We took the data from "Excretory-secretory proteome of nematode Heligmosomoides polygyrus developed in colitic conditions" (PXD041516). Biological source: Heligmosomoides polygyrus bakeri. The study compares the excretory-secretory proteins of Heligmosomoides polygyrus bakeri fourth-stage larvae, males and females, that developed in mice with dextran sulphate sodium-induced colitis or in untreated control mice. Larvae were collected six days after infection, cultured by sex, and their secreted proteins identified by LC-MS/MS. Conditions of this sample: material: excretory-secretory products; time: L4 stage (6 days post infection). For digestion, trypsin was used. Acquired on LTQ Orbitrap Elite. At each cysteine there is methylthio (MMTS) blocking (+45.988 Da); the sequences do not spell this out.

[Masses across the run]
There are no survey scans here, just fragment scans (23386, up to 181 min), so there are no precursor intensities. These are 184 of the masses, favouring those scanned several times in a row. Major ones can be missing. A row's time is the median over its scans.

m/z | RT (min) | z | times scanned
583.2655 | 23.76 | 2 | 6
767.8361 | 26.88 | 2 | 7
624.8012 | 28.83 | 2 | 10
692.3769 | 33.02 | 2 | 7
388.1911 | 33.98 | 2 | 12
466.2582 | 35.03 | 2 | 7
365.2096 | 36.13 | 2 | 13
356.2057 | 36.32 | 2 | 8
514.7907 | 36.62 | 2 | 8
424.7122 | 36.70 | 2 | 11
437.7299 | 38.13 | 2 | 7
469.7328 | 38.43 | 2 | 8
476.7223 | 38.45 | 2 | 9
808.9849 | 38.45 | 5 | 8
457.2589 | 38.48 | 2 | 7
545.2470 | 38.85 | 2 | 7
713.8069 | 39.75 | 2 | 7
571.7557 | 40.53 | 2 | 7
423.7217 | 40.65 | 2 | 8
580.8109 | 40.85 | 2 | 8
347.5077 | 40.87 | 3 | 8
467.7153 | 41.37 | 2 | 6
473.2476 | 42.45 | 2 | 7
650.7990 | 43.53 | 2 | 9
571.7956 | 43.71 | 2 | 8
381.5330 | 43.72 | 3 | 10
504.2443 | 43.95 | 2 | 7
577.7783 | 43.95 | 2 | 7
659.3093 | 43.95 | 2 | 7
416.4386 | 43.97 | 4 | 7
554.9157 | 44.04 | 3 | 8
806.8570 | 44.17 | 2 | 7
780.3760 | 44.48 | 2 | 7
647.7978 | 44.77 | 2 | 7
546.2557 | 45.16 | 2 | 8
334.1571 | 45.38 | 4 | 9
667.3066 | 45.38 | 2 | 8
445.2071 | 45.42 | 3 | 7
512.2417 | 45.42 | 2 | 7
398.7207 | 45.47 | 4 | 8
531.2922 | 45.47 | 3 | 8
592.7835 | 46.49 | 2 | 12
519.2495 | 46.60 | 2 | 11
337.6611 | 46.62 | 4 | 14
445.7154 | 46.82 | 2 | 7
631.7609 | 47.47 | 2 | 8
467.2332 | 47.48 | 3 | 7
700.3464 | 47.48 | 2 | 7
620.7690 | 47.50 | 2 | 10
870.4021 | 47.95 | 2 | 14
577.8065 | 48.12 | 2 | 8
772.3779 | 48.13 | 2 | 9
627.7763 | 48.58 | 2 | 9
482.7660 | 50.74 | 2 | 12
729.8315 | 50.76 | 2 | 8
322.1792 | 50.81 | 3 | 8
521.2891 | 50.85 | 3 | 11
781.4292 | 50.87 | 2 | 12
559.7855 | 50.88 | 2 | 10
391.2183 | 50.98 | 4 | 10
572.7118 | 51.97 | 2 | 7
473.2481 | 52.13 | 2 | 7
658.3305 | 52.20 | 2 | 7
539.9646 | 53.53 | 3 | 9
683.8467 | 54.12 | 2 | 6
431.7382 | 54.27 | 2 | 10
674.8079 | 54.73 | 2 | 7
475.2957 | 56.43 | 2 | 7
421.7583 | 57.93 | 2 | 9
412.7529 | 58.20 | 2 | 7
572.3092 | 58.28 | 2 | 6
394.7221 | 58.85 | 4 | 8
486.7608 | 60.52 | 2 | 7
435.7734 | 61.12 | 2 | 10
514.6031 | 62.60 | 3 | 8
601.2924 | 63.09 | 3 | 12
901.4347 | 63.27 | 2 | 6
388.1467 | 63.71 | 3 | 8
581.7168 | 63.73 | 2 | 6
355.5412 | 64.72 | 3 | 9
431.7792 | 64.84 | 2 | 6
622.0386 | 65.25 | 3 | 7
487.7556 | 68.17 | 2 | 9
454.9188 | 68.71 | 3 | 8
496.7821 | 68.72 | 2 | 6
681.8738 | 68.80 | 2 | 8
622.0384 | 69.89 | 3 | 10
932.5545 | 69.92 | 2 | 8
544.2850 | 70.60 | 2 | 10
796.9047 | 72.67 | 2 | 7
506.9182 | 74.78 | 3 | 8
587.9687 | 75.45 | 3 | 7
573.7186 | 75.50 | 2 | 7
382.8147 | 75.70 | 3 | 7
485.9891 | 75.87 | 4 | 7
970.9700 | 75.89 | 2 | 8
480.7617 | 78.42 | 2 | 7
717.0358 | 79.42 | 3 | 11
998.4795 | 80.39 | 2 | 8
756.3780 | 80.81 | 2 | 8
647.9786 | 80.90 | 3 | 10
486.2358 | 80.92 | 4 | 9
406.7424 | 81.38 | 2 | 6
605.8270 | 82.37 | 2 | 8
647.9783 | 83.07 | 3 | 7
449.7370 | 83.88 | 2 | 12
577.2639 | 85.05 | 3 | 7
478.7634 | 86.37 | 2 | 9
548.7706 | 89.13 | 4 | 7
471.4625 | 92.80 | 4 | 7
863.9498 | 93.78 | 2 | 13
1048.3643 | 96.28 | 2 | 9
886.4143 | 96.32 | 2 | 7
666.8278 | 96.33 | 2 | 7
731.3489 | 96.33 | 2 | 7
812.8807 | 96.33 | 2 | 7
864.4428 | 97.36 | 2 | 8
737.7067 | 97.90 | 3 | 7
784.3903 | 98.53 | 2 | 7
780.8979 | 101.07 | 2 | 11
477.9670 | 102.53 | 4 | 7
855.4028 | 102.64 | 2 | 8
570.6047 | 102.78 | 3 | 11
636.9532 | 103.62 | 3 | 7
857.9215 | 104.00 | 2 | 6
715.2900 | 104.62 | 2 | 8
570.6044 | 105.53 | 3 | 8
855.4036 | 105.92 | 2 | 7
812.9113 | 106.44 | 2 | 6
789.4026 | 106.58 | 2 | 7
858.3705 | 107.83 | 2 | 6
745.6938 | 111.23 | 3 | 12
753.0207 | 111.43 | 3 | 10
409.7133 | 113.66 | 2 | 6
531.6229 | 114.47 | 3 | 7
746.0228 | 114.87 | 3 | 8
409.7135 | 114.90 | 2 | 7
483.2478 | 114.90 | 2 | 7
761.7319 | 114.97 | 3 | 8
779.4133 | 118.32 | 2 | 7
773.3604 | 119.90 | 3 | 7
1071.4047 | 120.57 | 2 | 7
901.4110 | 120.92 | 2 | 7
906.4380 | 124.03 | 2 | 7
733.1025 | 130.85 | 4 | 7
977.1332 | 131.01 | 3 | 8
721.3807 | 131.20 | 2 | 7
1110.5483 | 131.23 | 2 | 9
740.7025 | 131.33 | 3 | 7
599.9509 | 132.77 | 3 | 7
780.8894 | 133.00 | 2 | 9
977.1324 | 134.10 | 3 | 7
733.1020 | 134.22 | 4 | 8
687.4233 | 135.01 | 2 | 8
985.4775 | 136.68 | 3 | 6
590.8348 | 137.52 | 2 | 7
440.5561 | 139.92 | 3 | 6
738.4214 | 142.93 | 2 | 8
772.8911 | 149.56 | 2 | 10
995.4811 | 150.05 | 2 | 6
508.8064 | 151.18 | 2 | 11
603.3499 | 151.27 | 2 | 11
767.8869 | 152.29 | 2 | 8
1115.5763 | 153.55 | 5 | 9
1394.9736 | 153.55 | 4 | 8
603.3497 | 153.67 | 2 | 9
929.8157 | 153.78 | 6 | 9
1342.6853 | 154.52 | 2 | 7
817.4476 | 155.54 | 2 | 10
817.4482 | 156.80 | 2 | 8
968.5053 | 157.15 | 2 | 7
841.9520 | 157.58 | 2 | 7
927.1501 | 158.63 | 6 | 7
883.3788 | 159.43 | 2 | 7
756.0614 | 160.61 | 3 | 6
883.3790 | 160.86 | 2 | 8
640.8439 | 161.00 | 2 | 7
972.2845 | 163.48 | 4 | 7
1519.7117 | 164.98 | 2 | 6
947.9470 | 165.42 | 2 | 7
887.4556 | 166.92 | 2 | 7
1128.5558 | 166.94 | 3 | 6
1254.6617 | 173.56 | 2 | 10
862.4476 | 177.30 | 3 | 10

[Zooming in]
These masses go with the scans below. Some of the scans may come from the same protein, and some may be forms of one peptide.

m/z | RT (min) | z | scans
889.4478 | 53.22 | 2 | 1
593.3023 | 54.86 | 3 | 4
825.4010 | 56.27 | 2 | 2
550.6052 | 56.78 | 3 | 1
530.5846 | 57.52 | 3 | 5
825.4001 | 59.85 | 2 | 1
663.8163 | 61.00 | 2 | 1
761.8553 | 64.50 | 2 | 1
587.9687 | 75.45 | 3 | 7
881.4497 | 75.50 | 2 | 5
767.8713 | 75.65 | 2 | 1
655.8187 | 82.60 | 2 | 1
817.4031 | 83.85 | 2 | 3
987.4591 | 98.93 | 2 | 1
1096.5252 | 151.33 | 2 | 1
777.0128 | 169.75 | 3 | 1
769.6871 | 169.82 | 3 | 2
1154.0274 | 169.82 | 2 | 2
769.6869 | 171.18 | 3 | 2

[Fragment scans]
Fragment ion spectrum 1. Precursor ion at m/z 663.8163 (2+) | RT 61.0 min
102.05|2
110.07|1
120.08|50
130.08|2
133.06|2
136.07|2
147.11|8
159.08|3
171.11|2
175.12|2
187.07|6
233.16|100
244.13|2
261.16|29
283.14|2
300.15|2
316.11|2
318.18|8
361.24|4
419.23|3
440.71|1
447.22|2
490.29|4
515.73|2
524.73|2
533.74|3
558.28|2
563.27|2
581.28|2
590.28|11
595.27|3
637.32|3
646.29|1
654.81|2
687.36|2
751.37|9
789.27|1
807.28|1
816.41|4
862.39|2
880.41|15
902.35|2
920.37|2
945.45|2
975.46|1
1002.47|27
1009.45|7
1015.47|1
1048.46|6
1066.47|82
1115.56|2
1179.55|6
Peak assignments:
imm(E) 102.05
imm(F) 120.08
y1 147.11
a2 233.16
b2 261.16
internal LGE 300.15
internal GEE 316.11
b3 318.18
y3 361.24
a4 419.23
y7++ 440.71
b4 447.22
y4 490.29
y9-H2O++ 524.73
y9++ 533.74
y10-CH4SO++ 558.28
y10-H2O++ 581.28
y10++ 590.28
y5 637.32
precursor-H2O++ 654.81
y6-CH4SO 687.36
y6 751.37
y7-CH4SO 816.41
y7-H2O 862.39
y7 880.41
y8-CH4SO 945.45
y9-CH4SO 1002.47
y8 1009.45
y9-H2O 1048.46
y9 1066.47
y10-CH4SO 1115.56
y10 1179.55
Candidate: FLGEENM[Oxidation]ETIK, 0.99

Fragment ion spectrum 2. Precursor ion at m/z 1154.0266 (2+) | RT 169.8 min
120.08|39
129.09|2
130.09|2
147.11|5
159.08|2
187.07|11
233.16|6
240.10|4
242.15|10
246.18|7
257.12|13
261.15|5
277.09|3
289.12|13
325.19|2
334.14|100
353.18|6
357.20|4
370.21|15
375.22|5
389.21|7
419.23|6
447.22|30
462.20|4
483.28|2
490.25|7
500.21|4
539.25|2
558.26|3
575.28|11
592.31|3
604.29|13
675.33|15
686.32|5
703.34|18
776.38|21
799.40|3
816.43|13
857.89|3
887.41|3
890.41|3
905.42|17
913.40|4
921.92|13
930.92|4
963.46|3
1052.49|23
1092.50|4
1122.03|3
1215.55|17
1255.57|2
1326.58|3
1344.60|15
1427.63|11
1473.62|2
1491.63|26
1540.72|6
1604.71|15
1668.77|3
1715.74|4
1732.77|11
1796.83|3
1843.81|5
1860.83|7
Peak assignments:
imm(F) 120.08
y1-NH3 130.09
a2 159.08
b2 187.07
internal IQ 242.15
y2 246.18
internal QQ 257.12
b3 334.14
internal IQQ 370.21
y3 375.22
a4 419.23
b4 447.22
y4 490.25
b5-NH3 558.26
b5 575.28
y5 604.29
y6 675.33
b6-NH3 686.32
b6 703.34
y7 776.38
b7-NH3 799.40
b7 816.43
y14-H2O++ 857.89
y8-H2O 887.41
y8 905.42
y15-H2O++ 921.92
y15++ 930.92
b8 963.46
y9 1052.49
b9 1092.50
precursor-CH4SO++ 1122.03
y10 1215.55
b10 1255.57
y11-H2O 1326.58
y11 1344.60
y12-CH4SO 1427.63
y12-H2O 1473.62
y12 1491.63
y13-CH4SO 1540.72
y13 1604.71
y14-CH4SO 1668.77
y14-NH3 1715.74
y14 1732.77
y15-CH4SO 1796.83
y15-NH3 1843.81
y15 1860.83
Candidate: DAFIQQIM[Oxidation]EYFETANDEVK, 0.99

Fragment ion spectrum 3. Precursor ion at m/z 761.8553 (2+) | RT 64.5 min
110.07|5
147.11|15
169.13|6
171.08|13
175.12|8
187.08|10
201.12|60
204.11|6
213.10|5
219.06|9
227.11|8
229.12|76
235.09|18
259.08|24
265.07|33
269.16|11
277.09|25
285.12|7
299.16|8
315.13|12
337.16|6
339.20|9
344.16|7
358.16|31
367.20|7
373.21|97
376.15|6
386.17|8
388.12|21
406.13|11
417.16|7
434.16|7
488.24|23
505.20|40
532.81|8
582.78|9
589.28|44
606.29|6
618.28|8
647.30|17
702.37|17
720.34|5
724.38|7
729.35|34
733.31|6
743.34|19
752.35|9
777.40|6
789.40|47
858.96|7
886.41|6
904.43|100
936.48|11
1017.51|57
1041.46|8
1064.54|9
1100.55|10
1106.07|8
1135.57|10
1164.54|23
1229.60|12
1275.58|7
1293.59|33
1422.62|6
Peak assignments:
y1 147.11
a2 201.12
b2 229.12
internal EM[Oxidation]-H2O 259.08
internal EM[Oxidation] 277.09
b3 358.16
y3 373.21
internal M[Oxidation]ID 376.15
internal EEM[Oxidation]-H2O 388.12
internal EEM[Oxidation] 406.13
y4 488.24
y10++ 582.78
y5 589.28
b5 618.28
y11++ 647.30
y6 702.37
precursor-CH4SO++ 729.35
b6 733.31
precursor-H2O++ 752.35
y7 789.40
y8-H2O 886.41
y8 904.43
y9 1017.51
y10-CH4SO 1100.55
y10 1164.54
y11-CH4SO 1229.60
y11-H2O 1275.58
y11 1293.59
y12 1422.62
Candidate: VEEM[Oxidation]IDSITDPEK via the M+1 peak, 0.99

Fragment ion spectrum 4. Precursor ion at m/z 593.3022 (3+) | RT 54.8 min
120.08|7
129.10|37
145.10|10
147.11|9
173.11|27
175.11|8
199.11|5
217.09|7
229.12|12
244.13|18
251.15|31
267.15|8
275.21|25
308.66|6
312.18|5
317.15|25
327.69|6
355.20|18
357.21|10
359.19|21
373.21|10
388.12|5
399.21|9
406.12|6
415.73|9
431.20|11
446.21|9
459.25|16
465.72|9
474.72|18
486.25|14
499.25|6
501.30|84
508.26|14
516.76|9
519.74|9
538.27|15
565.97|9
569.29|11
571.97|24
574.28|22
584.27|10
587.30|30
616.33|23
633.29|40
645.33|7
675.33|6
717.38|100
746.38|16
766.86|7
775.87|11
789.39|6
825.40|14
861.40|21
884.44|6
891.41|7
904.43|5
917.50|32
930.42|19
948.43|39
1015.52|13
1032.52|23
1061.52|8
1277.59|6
Peak assignments:
y1-H2O 129.10
y1 147.11
y2 275.21
b5++ 317.15
internal PEK 355.20
b3 357.21
y6++ 359.19
internal EEM[Oxidation]-H2O 388.12
internal EEM[Oxidation] 406.12
y7++ 415.73
b7++ 431.20
y8++ 459.25
b8-H2O++ 465.72
b8++ 474.72
b4 486.25
y4 501.30
y9++ 516.76
b5-CH4SO 569.29
precursor-H2O+++ 587.30
y5 616.33
b5 633.29
y6 717.38
b6 746.38
y13-H2O++ 766.86
y13++ 775.87
y14++ 825.40
b7 861.40
b8-CH4SO 884.44
y8 917.50
b8-H2O 930.42
b8 948.43
y9 1032.52
b9 1061.52
b11 1277.59
Candidate: KVEEM[Oxidation]IDSITDPEKK, 0.99

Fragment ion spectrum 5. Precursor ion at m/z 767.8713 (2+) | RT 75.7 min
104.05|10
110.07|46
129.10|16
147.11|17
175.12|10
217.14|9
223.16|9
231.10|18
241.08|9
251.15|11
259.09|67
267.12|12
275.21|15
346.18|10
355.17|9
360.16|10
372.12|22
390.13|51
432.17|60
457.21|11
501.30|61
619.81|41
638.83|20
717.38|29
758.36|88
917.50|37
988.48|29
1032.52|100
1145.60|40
Compared with scan 4, the neutral mass is about 243.16 Da lighter. Shared peaks include that scan's y1, y2, y4, y6, y8 and y9. Shifted by that mass: scan 4's b5 to 390.13 (b3 here).
Peak assignments:
imm(M) 104.05
y1-H2O 129.10
y1 147.11
a2 231.10
b2-H2O 241.08
b2 259.09
y2 275.21
internal MID 360.16
b3-H2O 372.12
b3 390.13
y4 501.30
y11++ 638.83
y6 717.38
y8 917.50
y9 1032.52
y10 1145.60
Candidate: EEMIDSITDPEKK, 0.99

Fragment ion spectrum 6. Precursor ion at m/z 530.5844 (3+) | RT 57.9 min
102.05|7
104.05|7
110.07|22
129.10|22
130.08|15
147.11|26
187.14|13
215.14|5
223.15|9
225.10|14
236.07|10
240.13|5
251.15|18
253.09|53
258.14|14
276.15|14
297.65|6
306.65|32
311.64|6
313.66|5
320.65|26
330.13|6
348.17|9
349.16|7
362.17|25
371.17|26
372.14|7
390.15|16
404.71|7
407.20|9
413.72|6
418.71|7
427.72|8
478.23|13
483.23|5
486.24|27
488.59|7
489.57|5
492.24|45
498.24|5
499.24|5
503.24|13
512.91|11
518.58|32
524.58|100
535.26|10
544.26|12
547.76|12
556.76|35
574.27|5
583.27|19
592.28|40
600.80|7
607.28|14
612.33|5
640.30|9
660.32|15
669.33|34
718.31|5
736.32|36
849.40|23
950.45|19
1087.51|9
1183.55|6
Peak assignments:
imm(E) 102.05
imm(M) 104.05
imm(H) 110.07
y1-NH3 130.08
y1 147.11
internal TL 215.14
internal HL-CO 223.15
a2 225.10
internal HL 251.15
b2 253.09
y2-H2O 258.14
y2 276.15
b5-H2O++ 311.64
b5++ 320.65
internal EEA 330.13
b6-H2O++ 362.17
b6++ 371.17
b3-H2O 372.14
b3 390.15
y3 407.20
b7-H2O++ 418.71
b7++ 427.72
y4 478.23
b8-H2O++ 483.23
b8++ 492.24
b4 503.24
precursor-H2O+++ 524.58
y9-H2O++ 535.26
y9++ 544.26
b9-H2O++ 547.76
b9++ 556.76
b10-H2O++ 583.27
b10++ 592.28
y10++ 600.80
y5 607.28
b5 640.30
y11-H2O++ 660.32
y11++ 669.33
y6-H2O 718.31
y6 736.32
y7 849.40
y8 950.45
y9 1087.51
b10 1183.55
Candidate: DHHLHTLEEAMEK, 0.99

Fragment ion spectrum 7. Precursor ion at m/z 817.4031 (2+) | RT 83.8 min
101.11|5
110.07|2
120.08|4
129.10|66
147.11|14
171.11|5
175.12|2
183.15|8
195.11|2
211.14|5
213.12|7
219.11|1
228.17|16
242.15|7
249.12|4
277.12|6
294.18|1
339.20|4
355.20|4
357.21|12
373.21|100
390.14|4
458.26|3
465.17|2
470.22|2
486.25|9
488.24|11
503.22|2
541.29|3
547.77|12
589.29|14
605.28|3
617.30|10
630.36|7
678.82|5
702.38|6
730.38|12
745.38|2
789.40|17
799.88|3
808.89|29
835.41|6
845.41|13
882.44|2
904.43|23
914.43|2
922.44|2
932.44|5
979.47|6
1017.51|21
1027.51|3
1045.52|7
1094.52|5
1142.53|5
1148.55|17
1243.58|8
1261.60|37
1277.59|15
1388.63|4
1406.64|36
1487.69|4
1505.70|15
Relative to scan 4, the neutral mass is about 144.09 Da lighter. Shared peaks include that scan's b3, b4 and y1.
Peak assignments:
a1 101.11
y1-H2O 129.10
y1 147.11
b2-NH3 211.14
b3-H2O 339.20
y3-H2O 355.20
b3 357.21
y3 373.21
y4-H2O 470.22
b4 486.25
y4 488.24
internal EEMI 503.22
y5 589.29
b5 617.30
b6 730.38
y7 789.40
precursor-NH3++ 808.89
b7 845.41
y8 904.43
b8-H2O 914.43
b8 932.44
y9 1017.51
b9-H2O 1027.51
b9 1045.52
y10 1148.55
b11-H2O 1243.58
b11 1261.60
y11 1277.59
y12-H2O 1388.63
y12 1406.64
b13 1487.69
y13 1505.70
Candidate: KVEEMIDSITDPEK, 0.99

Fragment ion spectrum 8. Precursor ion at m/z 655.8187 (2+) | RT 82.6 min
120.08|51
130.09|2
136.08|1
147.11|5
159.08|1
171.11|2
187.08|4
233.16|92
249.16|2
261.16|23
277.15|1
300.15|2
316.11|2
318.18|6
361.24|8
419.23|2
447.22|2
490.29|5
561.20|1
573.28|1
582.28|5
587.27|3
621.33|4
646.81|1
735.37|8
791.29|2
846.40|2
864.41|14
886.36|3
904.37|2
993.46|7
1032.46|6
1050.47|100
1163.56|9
Relative to scan 1, the neutral mass is about 16.00 Da lighter. Shared peaks include scan 1's b2, b3, b4, y1, y3 and y4. Shifted by that mass: scan 1's y5 to 621.33, y6 to 735.37, y7 to 864.41, y8 to 993.46, y9 to 1050.47.
Peak assignments:
imm(F) 120.08
y1-NH3 130.09
y1 147.11
internal LG 171.11
a2 233.16
b2 261.16
internal LGE 300.15
internal GEE 316.11
b3 318.18
y3 361.24
a4 419.23
b4 447.22
y4 490.29
y10-H2O++ 573.28
y10++ 582.28
y5 621.33
precursor-H2O++ 646.81
y6 735.37
y7-H2O 846.40
y7 864.41
y8 993.46
y9-H2O 1032.46
y9 1050.47
y10 1163.56
Candidate: FLGEENMETIK, 0.99

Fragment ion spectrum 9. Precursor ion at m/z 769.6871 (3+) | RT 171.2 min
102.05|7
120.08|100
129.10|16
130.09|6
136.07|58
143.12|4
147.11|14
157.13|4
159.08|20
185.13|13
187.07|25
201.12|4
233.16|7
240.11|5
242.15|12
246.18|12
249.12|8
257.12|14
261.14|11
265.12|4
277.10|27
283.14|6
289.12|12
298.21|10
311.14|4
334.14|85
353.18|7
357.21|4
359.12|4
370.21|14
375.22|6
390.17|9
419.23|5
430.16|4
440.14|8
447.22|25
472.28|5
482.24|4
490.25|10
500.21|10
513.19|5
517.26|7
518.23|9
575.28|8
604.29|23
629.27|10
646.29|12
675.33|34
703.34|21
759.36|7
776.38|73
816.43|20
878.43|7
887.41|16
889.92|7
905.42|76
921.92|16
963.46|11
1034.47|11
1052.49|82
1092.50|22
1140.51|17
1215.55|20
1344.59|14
Same neutral mass as scan 2, at another charge. Recurring here: scan 2's y4, y5, y6, y7, y8, y9, y10 and y11.
Peak assignments:
imm(E) 102.05
imm(F) 120.08
y1-H2O 129.10
y1-NH3 130.09
imm(Y) 136.07
y1 147.11
a2 159.08
b2 187.07
internal IQ 242.15
internal QQ 257.12
internal YF-CO 283.14
internal YF 311.14
b3 334.14
y3-H2O 357.21
internal NDE 359.12
internal IQQ 370.21
y3 375.22
internal IM[Oxidation]E 390.17
a4 419.23
internal ANDE 430.16
b4 447.22
y4 490.25
internal QIM[Oxidation]E 518.23
b5 575.28
y5 604.29
y6 675.33
b6 703.34
y7 776.38
b7 816.43
y8-H2O 887.41
y8 905.42
y15-H2O++ 921.92
b8 963.46
y9-H2O 1034.47
y9 1052.49
b9 1092.50
y10 1215.55
y11 1344.59
Candidate: DAFIQQIM[Oxidation]EYFETANDEVK, 0.99

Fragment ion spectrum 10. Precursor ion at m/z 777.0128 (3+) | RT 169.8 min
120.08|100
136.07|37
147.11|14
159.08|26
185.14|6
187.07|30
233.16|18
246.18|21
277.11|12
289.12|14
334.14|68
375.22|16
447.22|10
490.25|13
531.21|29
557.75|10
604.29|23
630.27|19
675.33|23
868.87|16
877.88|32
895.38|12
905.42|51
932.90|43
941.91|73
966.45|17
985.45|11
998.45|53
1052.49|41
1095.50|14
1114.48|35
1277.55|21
Against scan 9, the neutral mass is about 21.98 Da heavier. The peaks in common include scan 9's b4, y1, y3, y4, y5, y6, y8 and y9. Shifted by that mass: that scan's b9 to 1114.48.
Peak assignments:
imm(F) 120.08
imm(Y) 136.07
y1 147.11
a2 159.08
b2 187.07
y2 246.18
b3 334.14
y3 375.22
b4 447.22
y4 490.25
y5 604.29
y6 675.33
y14-H2O++ 868.87
y14++ 877.88
y8 905.42
y15-H2O++ 932.90
y15++ 941.91
y16-CH4SO++ 966.45
y16++ 998.45
y9 1052.49
b9 1114.48
b10 1277.55
Candidate: DAFIQQIM[Oxidation]EYFETANDEVK plus a sodium ion in place of a proton (+21.982 Da), site not determined, 0.90

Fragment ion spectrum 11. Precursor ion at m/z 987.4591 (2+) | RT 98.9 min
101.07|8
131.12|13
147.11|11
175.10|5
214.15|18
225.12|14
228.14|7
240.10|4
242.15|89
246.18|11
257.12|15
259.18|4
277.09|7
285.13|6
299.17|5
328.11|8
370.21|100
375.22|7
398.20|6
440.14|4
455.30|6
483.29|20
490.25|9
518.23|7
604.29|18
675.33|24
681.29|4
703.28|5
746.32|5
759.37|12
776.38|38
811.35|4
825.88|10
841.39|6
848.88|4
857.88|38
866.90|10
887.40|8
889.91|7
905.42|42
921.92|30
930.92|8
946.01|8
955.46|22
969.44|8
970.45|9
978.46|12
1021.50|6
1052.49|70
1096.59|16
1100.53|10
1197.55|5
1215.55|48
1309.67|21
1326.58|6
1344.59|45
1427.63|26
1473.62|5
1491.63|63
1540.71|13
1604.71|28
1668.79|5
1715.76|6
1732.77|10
Against scan 2, the neutral mass is about 333.13 Da lighter. The peaks in common include that scan's y8, y9, y10, y11, y12, y13, y14 and y15++. Shifted by that mass: that scan's b5 to 242.15 (b2 here), b6 to 370.21 (b3 here), b7 to 483.29 (b4 here), b9 to 759.37 (b6 here).
Peak assignments:
imm(Q) 101.07
y1 147.11
a2 214.15
b2-NH3 225.12
b2 242.15
y2 246.18
internal QQ 257.12
internal M[Oxidation]E 277.09
b3 370.21
a4 455.30
b4 483.29
y4 490.25
internal QIM[Oxidation]E 518.23
y5 604.29
y6 675.33
y12++ 746.32
b6 759.37
y7 776.38
y14-H2O++ 857.88
y14++ 866.90
y8-H2O 887.40
y8 905.42
y15-H2O++ 921.92
y15++ 930.92
precursor-CH4SO++ 955.46
precursor-H2O++ 978.46
y9 1052.49
y10-H2O 1197.55
y10 1215.55
y11-H2O 1326.58
y11 1344.59
y12-CH4SO 1427.63
y12-H2O 1473.62
y12 1491.63
y13-CH4SO 1540.71
y13 1604.71
y14-NH3 1715.76
y14 1732.77
Candidate: IQQIM[Oxidation]EYFETANDEVK, 0.99

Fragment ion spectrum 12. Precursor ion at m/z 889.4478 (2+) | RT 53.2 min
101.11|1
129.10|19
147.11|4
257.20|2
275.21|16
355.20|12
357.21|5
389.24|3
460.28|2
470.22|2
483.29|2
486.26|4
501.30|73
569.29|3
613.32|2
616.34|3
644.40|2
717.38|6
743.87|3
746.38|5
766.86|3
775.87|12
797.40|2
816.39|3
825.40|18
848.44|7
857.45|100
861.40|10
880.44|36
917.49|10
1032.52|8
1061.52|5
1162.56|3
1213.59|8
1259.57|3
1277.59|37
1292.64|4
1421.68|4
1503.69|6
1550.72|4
Same neutral mass as scan 4, in a different charge state, but 2 min earlier. Shared peaks include scan 4's y2, y4, y5, y6, y8, y9, y13++ and y14++.
Peak assignments:
a1 101.11
y1-H2O 129.10
y1 147.11
y2-H2O 257.20
y2 275.21
internal PEK 355.20
b3 357.21
internal DPEK 470.22
b4 486.26
y4 501.30
b5-CH4SO 569.29
y5 616.34
y6 717.38
y13-CH4SO++ 743.87
b6 746.38
y13-H2O++ 766.86
y13++ 775.87
b7-CH4SO 797.40
b14++ 816.39
y14++ 825.40
precursor-CH4SO++ 857.45
b7 861.40
precursor-H2O++ 880.44
y8 917.49
y9 1032.52
b9 1061.52
b10 1162.56
b11-CH4SO 1213.59
b11-H2O 1259.57
b11 1277.59
y11 1292.64
y12 1421.68
b13 1503.69
y13 1550.72
Candidate: KVEEM[Oxidation]IDSITDPEKK, 0.99

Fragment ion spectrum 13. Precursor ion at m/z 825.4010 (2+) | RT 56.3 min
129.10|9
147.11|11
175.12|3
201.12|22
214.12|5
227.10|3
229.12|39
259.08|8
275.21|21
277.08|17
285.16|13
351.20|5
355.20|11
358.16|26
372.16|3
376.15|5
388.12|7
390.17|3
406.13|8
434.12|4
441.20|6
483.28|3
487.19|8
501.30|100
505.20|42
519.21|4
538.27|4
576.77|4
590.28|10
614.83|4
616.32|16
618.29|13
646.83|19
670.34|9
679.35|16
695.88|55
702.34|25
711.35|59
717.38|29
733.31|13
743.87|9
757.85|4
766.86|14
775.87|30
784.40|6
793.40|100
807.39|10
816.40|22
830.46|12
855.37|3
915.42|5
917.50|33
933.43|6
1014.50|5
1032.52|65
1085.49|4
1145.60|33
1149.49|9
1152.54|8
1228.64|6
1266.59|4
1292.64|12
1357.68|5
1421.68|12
Compared with scan 12, the neutral mass is about 128.09 Da lighter. Shared peaks include that scan's y2, y4, y6, y8, y9, y11, y12 and y13++. Shifted by that mass: that scan's b3 to 229.12 (b2 here), b4 to 358.16 (b3 here), b7 to 733.31 (b6 here), b9 to 933.43 (b8 here), b11 to 1149.49 (b10 here).
Peak assignments:
y1-H2O 129.10
y1 147.11
a2 201.12
internal PE 227.10
b2 229.12
y2 275.21
internal EM[Oxidation] 277.08
internal PEK 355.20
b3 358.16
internal EM[Oxidation]I-H2O 372.16
internal M[Oxidation]ID 376.15
internal EEM[Oxidation]-H2O 388.12
internal EM[Oxidation]I 390.17
internal EEM[Oxidation] 406.13
b4-CH4SO 441.20
b4-H2O 487.19
y4 501.30
b4 505.20
internal EEM[Oxidation]I 519.21
y11-CH4SO++ 614.83
y11++ 646.83
y12-CH4SO++ 679.35
y12-H2O++ 702.34
y12++ 711.35
y6 717.38
b6 733.31
y13-CH4SO++ 743.87
y13-H2O++ 766.86
y13++ 775.87
precursor-CH4SO++ 793.40
precursor-H2O++ 816.40
y7 830.46
b8-H2O 915.42
y8 917.50
b8 933.43
y9-H2O 1014.50
y9 1032.52
b10-CH4SO 1085.49
y10 1145.60
b10 1149.49
y11-CH4SO 1228.64
y11 1292.64
y12-CH4SO 1357.68
y12 1421.68
Candidate: VEEM[Oxidation]IDSITDPEKK, 0.99

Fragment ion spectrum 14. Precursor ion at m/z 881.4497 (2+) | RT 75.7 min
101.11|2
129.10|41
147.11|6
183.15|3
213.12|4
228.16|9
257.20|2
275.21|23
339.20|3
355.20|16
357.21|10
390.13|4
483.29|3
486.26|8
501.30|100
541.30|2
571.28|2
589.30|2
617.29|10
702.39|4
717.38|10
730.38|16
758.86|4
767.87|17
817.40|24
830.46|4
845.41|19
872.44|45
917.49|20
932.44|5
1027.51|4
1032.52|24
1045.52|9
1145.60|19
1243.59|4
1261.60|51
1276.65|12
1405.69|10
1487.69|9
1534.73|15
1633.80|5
Against scan 12, the neutral mass is about 16.00 Da lighter. Shared peaks include scan 12's b3, b4, y1, y2, y4, y6, y8 and y9. Shifted by that mass: that scan's b6 to 730.38, b7 to 845.41, b9 to 1045.52, b11 to 1261.60, b13 to 1487.69.
Peak assignments:
a1 101.11
y1-H2O 129.10
y1 147.11
y2-H2O 257.20
y2 275.21
b3-H2O 339.20
internal PEK 355.20
b3 357.21
internal EEM 390.13
y4-H2O 483.29
b4 486.26
y4 501.30
a5 589.30
b5 617.29
a6 702.39
y6 717.38
b6 730.38
y13-H2O++ 758.86
y13++ 767.87
y14++ 817.40
y7 830.46
b7 845.41
precursor-H2O++ 872.44
y8 917.49
b8 932.44
b9-H2O 1027.51
y9 1032.52
b9 1045.52
y10 1145.60
b11-H2O 1243.59
b11 1261.60
y11 1276.65
y12 1405.69
b13 1487.69
y13 1534.73
y14 1633.80
Candidate: KVEEMIDSITDPEKK, 0.99

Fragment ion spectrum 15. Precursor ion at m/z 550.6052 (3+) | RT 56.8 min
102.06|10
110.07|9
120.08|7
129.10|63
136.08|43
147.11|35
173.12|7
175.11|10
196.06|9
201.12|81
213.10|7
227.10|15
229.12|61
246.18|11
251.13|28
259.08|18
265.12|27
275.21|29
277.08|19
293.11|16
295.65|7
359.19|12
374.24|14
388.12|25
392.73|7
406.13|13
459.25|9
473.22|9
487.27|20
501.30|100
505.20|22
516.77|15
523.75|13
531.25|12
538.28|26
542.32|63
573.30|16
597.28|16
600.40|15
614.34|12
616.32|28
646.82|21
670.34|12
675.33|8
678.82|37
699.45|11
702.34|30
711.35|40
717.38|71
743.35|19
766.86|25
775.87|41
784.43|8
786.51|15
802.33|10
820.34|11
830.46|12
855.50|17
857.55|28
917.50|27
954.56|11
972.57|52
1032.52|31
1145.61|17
Same neutral mass as scan 13, in a different charge state and at about the same time. Shared peaks include scan 13's y6, y7, y8, y9, y10, y11++, y12++ and y13++.
Peak assignments:
imm(E) 102.06
y1-H2O 129.10
a2 201.12
internal PE 227.10
b2 229.12
y2 275.21
internal EM[Oxidation] 277.08
y6++ 359.19
internal EEM[Oxidation]-H2O 388.12
internal EEM[Oxidation] 406.13
y8++ 459.25
y4 501.30
b4 505.20
y9++ 516.77
y10++ 573.30
y11++ 646.82
y12-H2O++ 702.34
y12++ 711.35
y6 717.38
b13-H2O++ 743.35
y13-H2O++ 766.86
y13++ 775.87
b7-H2O 802.33
b7 820.34
y7 830.46
y8 917.50
y9 1032.52
y10 1145.61
Candidate: VEEM[Oxidation]IDSITDPEKK, 0.99
Likely co-fragmented peptide: KDASVIIGAVK (2+), giving y4 374.24, y8 786.51, b9 855.50, y9 857.55, b10 954.56, y10 972.57

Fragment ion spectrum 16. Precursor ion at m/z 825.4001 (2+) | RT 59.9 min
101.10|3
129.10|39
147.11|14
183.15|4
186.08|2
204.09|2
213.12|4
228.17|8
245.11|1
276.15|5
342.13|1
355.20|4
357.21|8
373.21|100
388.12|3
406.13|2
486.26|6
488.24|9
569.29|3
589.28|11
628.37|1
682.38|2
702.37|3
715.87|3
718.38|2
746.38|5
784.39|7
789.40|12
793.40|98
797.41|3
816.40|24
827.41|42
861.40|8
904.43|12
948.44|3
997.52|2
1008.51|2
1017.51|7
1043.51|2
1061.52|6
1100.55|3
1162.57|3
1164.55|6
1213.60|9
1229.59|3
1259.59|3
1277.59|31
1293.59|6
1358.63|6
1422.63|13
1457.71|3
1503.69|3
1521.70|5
Against scan 7, this peptide measures about 15.99 Da heavier. Shared peaks include that scan's b4, y1, y3, y4, y5, y7, y8 and y9. Moved by the same mass: scan 7's b6 to 746.38, b7 to 861.40, b8 to 948.44, b9 to 1061.52, b11 to 1277.59.
Peak assignments:
y1-H2O 129.10
y1 147.11
b2 228.17
y2 276.15
internal DPE 342.13
y3-H2O 355.20
b3 357.21
y3 373.21
internal EEM[Oxidation]-H2O 388.12
internal EEM[Oxidation] 406.13
b4 486.26
y4 488.24
b5-CH4SO 569.29
y5 589.28
b6-CH4SO 682.38
y6 702.37
a6 718.38
b6 746.38
y7 789.40
precursor-CH4SO++ 793.40
b7-CH4SO 797.41
precursor-H2O++ 816.40
b7 861.40
y8 904.43
b8 948.44
b9-CH4SO 997.52
y9 1017.51
b9-H2O 1043.51
b9 1061.52
y10-CH4SO 1100.55
b10 1162.57
y10 1164.55
b11-CH4SO 1213.60
y11-CH4SO 1229.59
b11-H2O 1259.59
b11 1277.59
y11 1293.59
y12-CH4SO 1358.63
y12 1422.63
y13-CH4SO 1457.71
b13 1503.69
y13 1521.70
Candidate: KVEEM[Oxidation]IDSITDPEK, 0.99

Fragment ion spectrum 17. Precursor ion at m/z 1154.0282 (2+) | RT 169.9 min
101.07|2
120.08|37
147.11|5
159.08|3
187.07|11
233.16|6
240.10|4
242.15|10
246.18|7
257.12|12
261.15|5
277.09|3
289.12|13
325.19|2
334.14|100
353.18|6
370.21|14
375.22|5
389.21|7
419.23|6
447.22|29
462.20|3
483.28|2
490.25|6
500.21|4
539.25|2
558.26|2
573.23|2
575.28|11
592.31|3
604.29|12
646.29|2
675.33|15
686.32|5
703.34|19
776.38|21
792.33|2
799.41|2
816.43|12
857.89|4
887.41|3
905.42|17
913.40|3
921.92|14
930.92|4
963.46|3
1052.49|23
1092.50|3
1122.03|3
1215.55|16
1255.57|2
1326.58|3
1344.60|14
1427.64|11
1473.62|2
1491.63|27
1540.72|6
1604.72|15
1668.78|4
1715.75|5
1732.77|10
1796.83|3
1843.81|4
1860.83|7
The same neutral mass as scan 9, at another charge. Recurring here: that scan's y4, y5, y6, y7, y8, y9, y10 and y11.
Peak assignments:
imm(Q) 101.07
imm(F) 120.08
y1 147.11
a2 159.08
b2 187.07
internal IQ 242.15
y2 246.18
internal QQ 257.12
b3 334.14
internal IQQ 370.21
y3 375.22
a4 419.23
b4 447.22
y4 490.25
b5-NH3 558.26
b5 575.28
y5 604.29
y6 675.33
b6-NH3 686.32
b6 703.34
y7 776.38
b7-NH3 799.41
b7 816.43
y14-H2O++ 857.89
y8-H2O 887.41
y8 905.42
y15-H2O++ 921.92
y15++ 930.92
b8 963.46
y9 1052.49
b9 1092.50
precursor-CH4SO++ 1122.03
y10 1215.55
b10 1255.57
y11-H2O 1326.58
y11 1344.60
y12-CH4SO 1427.64
y12-H2O 1473.62
y12 1491.63
y13-CH4SO 1540.72
y13 1604.72
y14-CH4SO 1668.78
y14-NH3 1715.75
y14 1732.77
y15-CH4SO 1796.83
y15-NH3 1843.81
y15 1860.83
Candidate: DAFIQQIM[Oxidation]EYFETANDEVK, 0.99

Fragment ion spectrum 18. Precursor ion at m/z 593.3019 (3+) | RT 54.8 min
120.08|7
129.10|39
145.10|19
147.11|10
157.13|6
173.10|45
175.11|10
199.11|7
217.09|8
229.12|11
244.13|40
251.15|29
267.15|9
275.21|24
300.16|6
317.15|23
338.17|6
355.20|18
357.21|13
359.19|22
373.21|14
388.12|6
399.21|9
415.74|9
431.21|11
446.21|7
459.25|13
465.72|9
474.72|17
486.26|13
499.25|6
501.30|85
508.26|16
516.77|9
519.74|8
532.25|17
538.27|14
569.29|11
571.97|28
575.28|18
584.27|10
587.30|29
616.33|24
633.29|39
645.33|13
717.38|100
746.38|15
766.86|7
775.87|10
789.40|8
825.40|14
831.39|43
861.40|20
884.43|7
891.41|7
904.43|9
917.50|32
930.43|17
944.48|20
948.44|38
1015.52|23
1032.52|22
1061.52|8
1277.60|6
Same precursor as scan 4 and at about the same time. Shared peaks include that scan's y6++, y7++, y8, y8++, y9, y9++, y13++ and y14++.
Peak assignments:
y1-H2O 129.10
y1 147.11
internal VE 229.12
y2 275.21
y5-NH3++ 300.16
b5++ 317.15
internal PEK 355.20
b3 357.21
y6++ 359.19
y7++ 415.74
b7++ 431.21
y8++ 459.25
b8-H2O++ 465.72
b8++ 474.72
b4 486.26
y4 501.30
y9++ 516.77
b5-CH4SO 569.29
precursor-CH4SO+++ 571.97
precursor-H2O+++ 587.30
y5 616.33
b5 633.29
y6 717.38
b6 746.38
y13-H2O++ 766.86
y13++ 775.87
y14++ 825.40
b7 861.40
b8-CH4SO 884.43
y8 917.50
b8-H2O 930.43
b8 948.44
y9 1032.52
b9 1061.52
b11 1277.60
Candidate: KVEEM[Oxidation]IDSITDPEKK, 0.99

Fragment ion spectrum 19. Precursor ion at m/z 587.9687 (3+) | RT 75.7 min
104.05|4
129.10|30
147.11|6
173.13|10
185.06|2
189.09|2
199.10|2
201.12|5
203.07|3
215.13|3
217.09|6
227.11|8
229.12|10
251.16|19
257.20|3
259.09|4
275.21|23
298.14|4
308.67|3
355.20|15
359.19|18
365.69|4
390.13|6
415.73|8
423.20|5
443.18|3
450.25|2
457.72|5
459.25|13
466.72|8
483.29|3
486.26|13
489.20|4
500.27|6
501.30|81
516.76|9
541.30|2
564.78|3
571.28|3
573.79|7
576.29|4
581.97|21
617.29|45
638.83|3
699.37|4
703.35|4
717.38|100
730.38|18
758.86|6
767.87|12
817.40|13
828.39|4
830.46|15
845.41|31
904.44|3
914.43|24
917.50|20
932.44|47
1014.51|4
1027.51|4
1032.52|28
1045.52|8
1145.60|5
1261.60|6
Same neutral mass as scan 14, in a different charge state and at about the same time. Shared peaks include scan 14's y4, y6, y7, y8, y9, y10, y13++ and y14++.
Peak assignments:
imm(M) 104.05
y1-H2O 129.10
y1 147.11
internal DS 203.07
internal VE 229.12
y4++ 251.16
y2-H2O 257.20
internal EE 259.09
y2 275.21
y5++ 308.67
internal PEK 355.20
y6++ 359.19
b6++ 365.69
internal EEM 390.13
y7++ 415.73
b7++ 423.20
y8-H2O++ 450.25
b8-H2O++ 457.72
y8++ 459.25
b8++ 466.72
y4-H2O 483.29
b4 486.26
internal VEEM 489.20
y4 501.30
y9++ 516.76
b10-H2O++ 564.78
b10++ 573.79
precursor-H2O+++ 581.97
b5 617.29
y11++ 638.83
y6-H2O 699.37
y12++ 703.35
y6 717.38
b6 730.38
y13-H2O++ 758.86
y13++ 767.87
y14++ 817.40
b7-NH3 828.39
y7 830.46
b7 845.41
a8 904.44
b8-H2O 914.43
y8 917.50
b8 932.44
y9-H2O 1014.51
b9-H2O 1027.51
y9 1032.52
b9 1045.52
y10 1145.60
b11 1261.60
Candidate: KVEEMIDSITDPEKK, 0.99

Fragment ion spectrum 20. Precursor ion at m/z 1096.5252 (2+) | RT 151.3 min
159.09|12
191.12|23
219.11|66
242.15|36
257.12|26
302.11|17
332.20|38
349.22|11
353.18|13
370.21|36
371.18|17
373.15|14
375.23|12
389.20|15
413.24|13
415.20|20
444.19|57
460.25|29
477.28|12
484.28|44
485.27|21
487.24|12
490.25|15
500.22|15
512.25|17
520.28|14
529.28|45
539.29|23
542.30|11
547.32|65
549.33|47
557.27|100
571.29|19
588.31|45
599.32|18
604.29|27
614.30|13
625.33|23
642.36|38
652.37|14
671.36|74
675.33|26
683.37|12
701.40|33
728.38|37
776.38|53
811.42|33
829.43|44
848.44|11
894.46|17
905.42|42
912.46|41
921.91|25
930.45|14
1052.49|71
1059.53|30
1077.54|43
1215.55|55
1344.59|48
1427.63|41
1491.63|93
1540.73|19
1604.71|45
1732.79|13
Compared with scan 2, this peptide measures about 115.00 Da lighter. Shared peaks include that scan's y6, y7, y8, y9, y10, y11, y12 and y13. Moved by the same mass: that scan's b8 to 848.44 (b7 here).
Peak assignments:
a2 191.12
b2 219.11
b3 332.20
internal IQQ 370.21
y3 375.23
b4 460.25
y4 490.25
b5-NH3 571.29
b5 588.31
y5 604.29
y6 675.33
b6 701.40
y7 776.38
b7 848.44
y8 905.42
y15-H2O++ 921.91
y9 1052.49
y10 1215.55
y11 1344.59
y12-CH4SO 1427.63
y12 1491.63
y13 1604.71
Candidate: AFIQQIM[Oxidation]EYFETANDEVK, 0.90

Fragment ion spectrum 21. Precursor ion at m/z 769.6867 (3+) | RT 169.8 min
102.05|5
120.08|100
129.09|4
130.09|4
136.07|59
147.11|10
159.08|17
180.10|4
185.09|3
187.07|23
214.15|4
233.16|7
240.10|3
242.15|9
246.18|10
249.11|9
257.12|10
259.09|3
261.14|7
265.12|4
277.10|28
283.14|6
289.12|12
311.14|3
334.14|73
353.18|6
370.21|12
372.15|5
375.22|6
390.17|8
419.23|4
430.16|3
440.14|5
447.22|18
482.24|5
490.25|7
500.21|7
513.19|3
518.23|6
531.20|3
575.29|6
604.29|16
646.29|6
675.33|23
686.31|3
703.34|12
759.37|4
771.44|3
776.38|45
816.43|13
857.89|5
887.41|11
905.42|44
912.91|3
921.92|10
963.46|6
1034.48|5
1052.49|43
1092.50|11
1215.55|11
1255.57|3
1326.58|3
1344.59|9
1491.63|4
The same neutral mass as scan 2, in a different charge state and at about the same time. Shared peaks include scan 2's y5, y6, y7, y8, y9, y10, y11 and y12.
Peak assignments:
imm(E) 102.05
imm(F) 120.08
y1-NH3 130.09
imm(Y) 136.07
y1 147.11
a2 159.08
b2 187.07
internal IQ 242.15
internal QQ 257.12
internal YF-CO 283.14
internal YF 311.14
b3 334.14
internal IQQ 370.21
y3 375.22
internal IM[Oxidation]E 390.17
a4 419.23
b4 447.22
y4 490.25
internal QIM[Oxidation]E 518.23
b5 575.29
y5 604.29
y6 675.33
b6-NH3 686.31
b6 703.34
y7 776.38
b7 816.43
y14-H2O++ 857.89
y8-H2O 887.41
y8 905.42
y15-H2O++ 921.92
b8 963.46
y9-H2O 1034.48
y9 1052.49
b9 1092.50
y10 1215.55
b10 1255.57
y11-H2O 1326.58
y11 1344.59
y12 1491.63
Candidate: DAFIQQIM[Oxidation]EYFETANDEVK, 0.99

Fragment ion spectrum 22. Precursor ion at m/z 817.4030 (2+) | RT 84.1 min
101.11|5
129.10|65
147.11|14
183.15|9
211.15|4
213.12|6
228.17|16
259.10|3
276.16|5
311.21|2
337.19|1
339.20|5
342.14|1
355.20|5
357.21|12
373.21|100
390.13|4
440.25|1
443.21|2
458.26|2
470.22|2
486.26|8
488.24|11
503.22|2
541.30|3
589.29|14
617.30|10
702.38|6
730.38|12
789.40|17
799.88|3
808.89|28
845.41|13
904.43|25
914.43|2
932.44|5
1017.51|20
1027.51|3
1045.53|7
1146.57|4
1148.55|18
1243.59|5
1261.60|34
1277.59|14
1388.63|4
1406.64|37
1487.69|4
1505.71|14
Same precursor as scan 7 and at about the same time. Recurring here: that scan's y5, y7, y8, y9, y10, y11, y12 and y13.
Peak assignments:
y1-H2O 129.10
y1 147.11
b2-NH3 211.15
y2 276.16
b3-H2O 339.20
y3-H2O 355.20
b3 357.21
y3 373.21
internal EEM 390.13
a4 458.26
y4-H2O 470.22
b4 486.26
y4 488.24
internal EEMI 503.22
y5 589.29
b5 617.30
b6 730.38
y7 789.40
precursor-NH3++ 808.89
b7 845.41
y8 904.43
b8-H2O 914.43
b8 932.44
y9 1017.51
b9-H2O 1027.51
b9 1045.53
b10 1146.57
y10 1148.55
b11-H2O 1243.59
b11 1261.60
y11 1277.59
y12-H2O 1388.63
y12 1406.64
b13 1487.69
y13 1505.71
Candidate: KVEEMIDSITDPEK, 0.99

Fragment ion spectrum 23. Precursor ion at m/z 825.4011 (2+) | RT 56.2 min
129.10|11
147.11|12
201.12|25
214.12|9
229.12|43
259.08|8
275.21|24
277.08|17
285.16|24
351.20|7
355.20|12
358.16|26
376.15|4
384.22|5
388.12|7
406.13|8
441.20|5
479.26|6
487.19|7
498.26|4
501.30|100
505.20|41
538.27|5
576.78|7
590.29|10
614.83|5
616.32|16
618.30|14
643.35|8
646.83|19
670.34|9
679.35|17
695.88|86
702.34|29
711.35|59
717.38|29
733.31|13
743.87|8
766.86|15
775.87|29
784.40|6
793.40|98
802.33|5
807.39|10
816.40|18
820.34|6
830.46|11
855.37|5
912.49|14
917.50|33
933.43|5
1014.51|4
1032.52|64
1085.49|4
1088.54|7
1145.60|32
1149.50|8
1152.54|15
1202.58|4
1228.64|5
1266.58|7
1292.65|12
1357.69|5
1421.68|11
Same precursor as scan 13 and at about the same time. Recurring here: that scan's y8, y9, y10, y11, y11++, y12, y12++ and y13++.
Peak assignments:
y1-H2O 129.10
y1 147.11
a2 201.12
b2 229.12
y2 275.21
internal EM[Oxidation] 277.08
internal PEK 355.20
b3 358.16
internal M[Oxidation]ID 376.15
internal EEM[Oxidation]-H2O 388.12
internal EEM[Oxidation] 406.13
b4-CH4SO 441.20
b4-H2O 487.19
y4 501.30
b4 505.20
y11-CH4SO++ 614.83
y11++ 646.83
y12-CH4SO++ 679.35
y12-H2O++ 702.34
y12++ 711.35
y6 717.38
b6 733.31
y13-CH4SO++ 743.87
y13-H2O++ 766.86
y13++ 775.87
precursor-CH4SO++ 793.40
b7-H2O 802.33
precursor-H2O++ 816.40
b7 820.34
y7 830.46
y8 917.50
b8 933.43
y9-H2O 1014.51
y9 1032.52
y10 1145.60
b10 1149.50
y11-CH4SO 1228.64
y11 1292.65
y12-CH4SO 1357.69
y12 1421.68
Candidate: VEEM[Oxidation]IDSITDPEKK, 0.99

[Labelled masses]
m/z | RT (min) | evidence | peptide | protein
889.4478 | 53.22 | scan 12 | KVEEM[Oxidation]IDSITDPEKK | F-BAR domain-containing protein (A0A3P7ZEG5)
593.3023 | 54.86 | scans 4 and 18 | KVEEM[Oxidation]IDSITDPEKK | F-BAR domain-containing protein (A0A3P7ZEG5)
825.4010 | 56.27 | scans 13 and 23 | VEEM[Oxidation]IDSITDPEKK | F-BAR domain-containing protein (A0A3P7ZEG5)
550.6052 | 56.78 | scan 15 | VEEM[Oxidation]IDSITDPEKK | F-BAR domain-containing protein (A0A3P7ZEG5)
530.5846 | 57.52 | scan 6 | DHHLHTLEEAMEK | F-BAR domain-containing protein (A0A3P7ZEG5)
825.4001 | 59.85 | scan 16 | KVEEM[Oxidation]IDSITDPEK | F-BAR domain-containing protein (A0A3P7ZEG5)
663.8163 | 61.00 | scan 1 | FLGEENM[Oxidation]ETIK | F-BAR domain-containing protein (A0A3P7ZEG5)
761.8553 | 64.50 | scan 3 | VEEM[Oxidation]IDSITDPEK via the M+1 peak | F-BAR domain-containing protein (A0A3P7ZEG5)
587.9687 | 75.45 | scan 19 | KVEEMIDSITDPEKK | F-BAR domain-containing protein (A0A3P7ZEG5)
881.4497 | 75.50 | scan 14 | KVEEMIDSITDPEKK | F-BAR domain-containing protein (A0A3P7ZEG5)
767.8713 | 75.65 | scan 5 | EEMIDSITDPEKK | F-BAR domain-containing protein (A0A3P7ZEG5)
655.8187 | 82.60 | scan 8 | FLGEENMETIK | F-BAR domain-containing protein (A0A3P7ZEG5)
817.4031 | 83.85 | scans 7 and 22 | KVEEMIDSITDPEK | F-BAR domain-containing protein (A0A3P7ZEG5)
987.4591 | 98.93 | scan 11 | IQQIM[Oxidation]EYFETANDEVK | F-BAR domain-containing protein (A0A3P7ZEG5)
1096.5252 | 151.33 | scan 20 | AFIQQIM[Oxidation]EYFETANDEVK | F-BAR domain-containing protein (A0A3P7ZEG5)
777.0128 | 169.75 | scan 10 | DAFIQQIM[Oxidation]EYFETANDEVK + a sodium ion in place of a proton (+21.982 Da) (site open) | F-BAR domain-containing protein (A0A3P7ZEG5)
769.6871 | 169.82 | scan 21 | DAFIQQIM[Oxidation]EYFETANDEVK | F-BAR domain-containing protein (A0A3P7ZEG5)
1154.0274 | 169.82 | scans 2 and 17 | DAFIQQIM[Oxidation]EYFETANDEVK | F-BAR domain-containing protein (A0A3P7ZEG5)
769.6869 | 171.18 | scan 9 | DAFIQQIM[Oxidation]EYFETANDEVK | F-BAR domain-containing protein (A0A3P7ZEG5)

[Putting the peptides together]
- Scans 1, 2, 3, 4, 5, 6, 7, 8, 9, 10, 11, 12, 13, 14, 15, 16, 17, 18, 19, 20, 21, 22 and 23: 10 peptides of F-BAR domain-containing protein (HPBE_LOCUS9834, A0A3P7ZEG5). These scans cover residues 580-598, 616-626, 641-655 and 677-689 of its 1629 residues.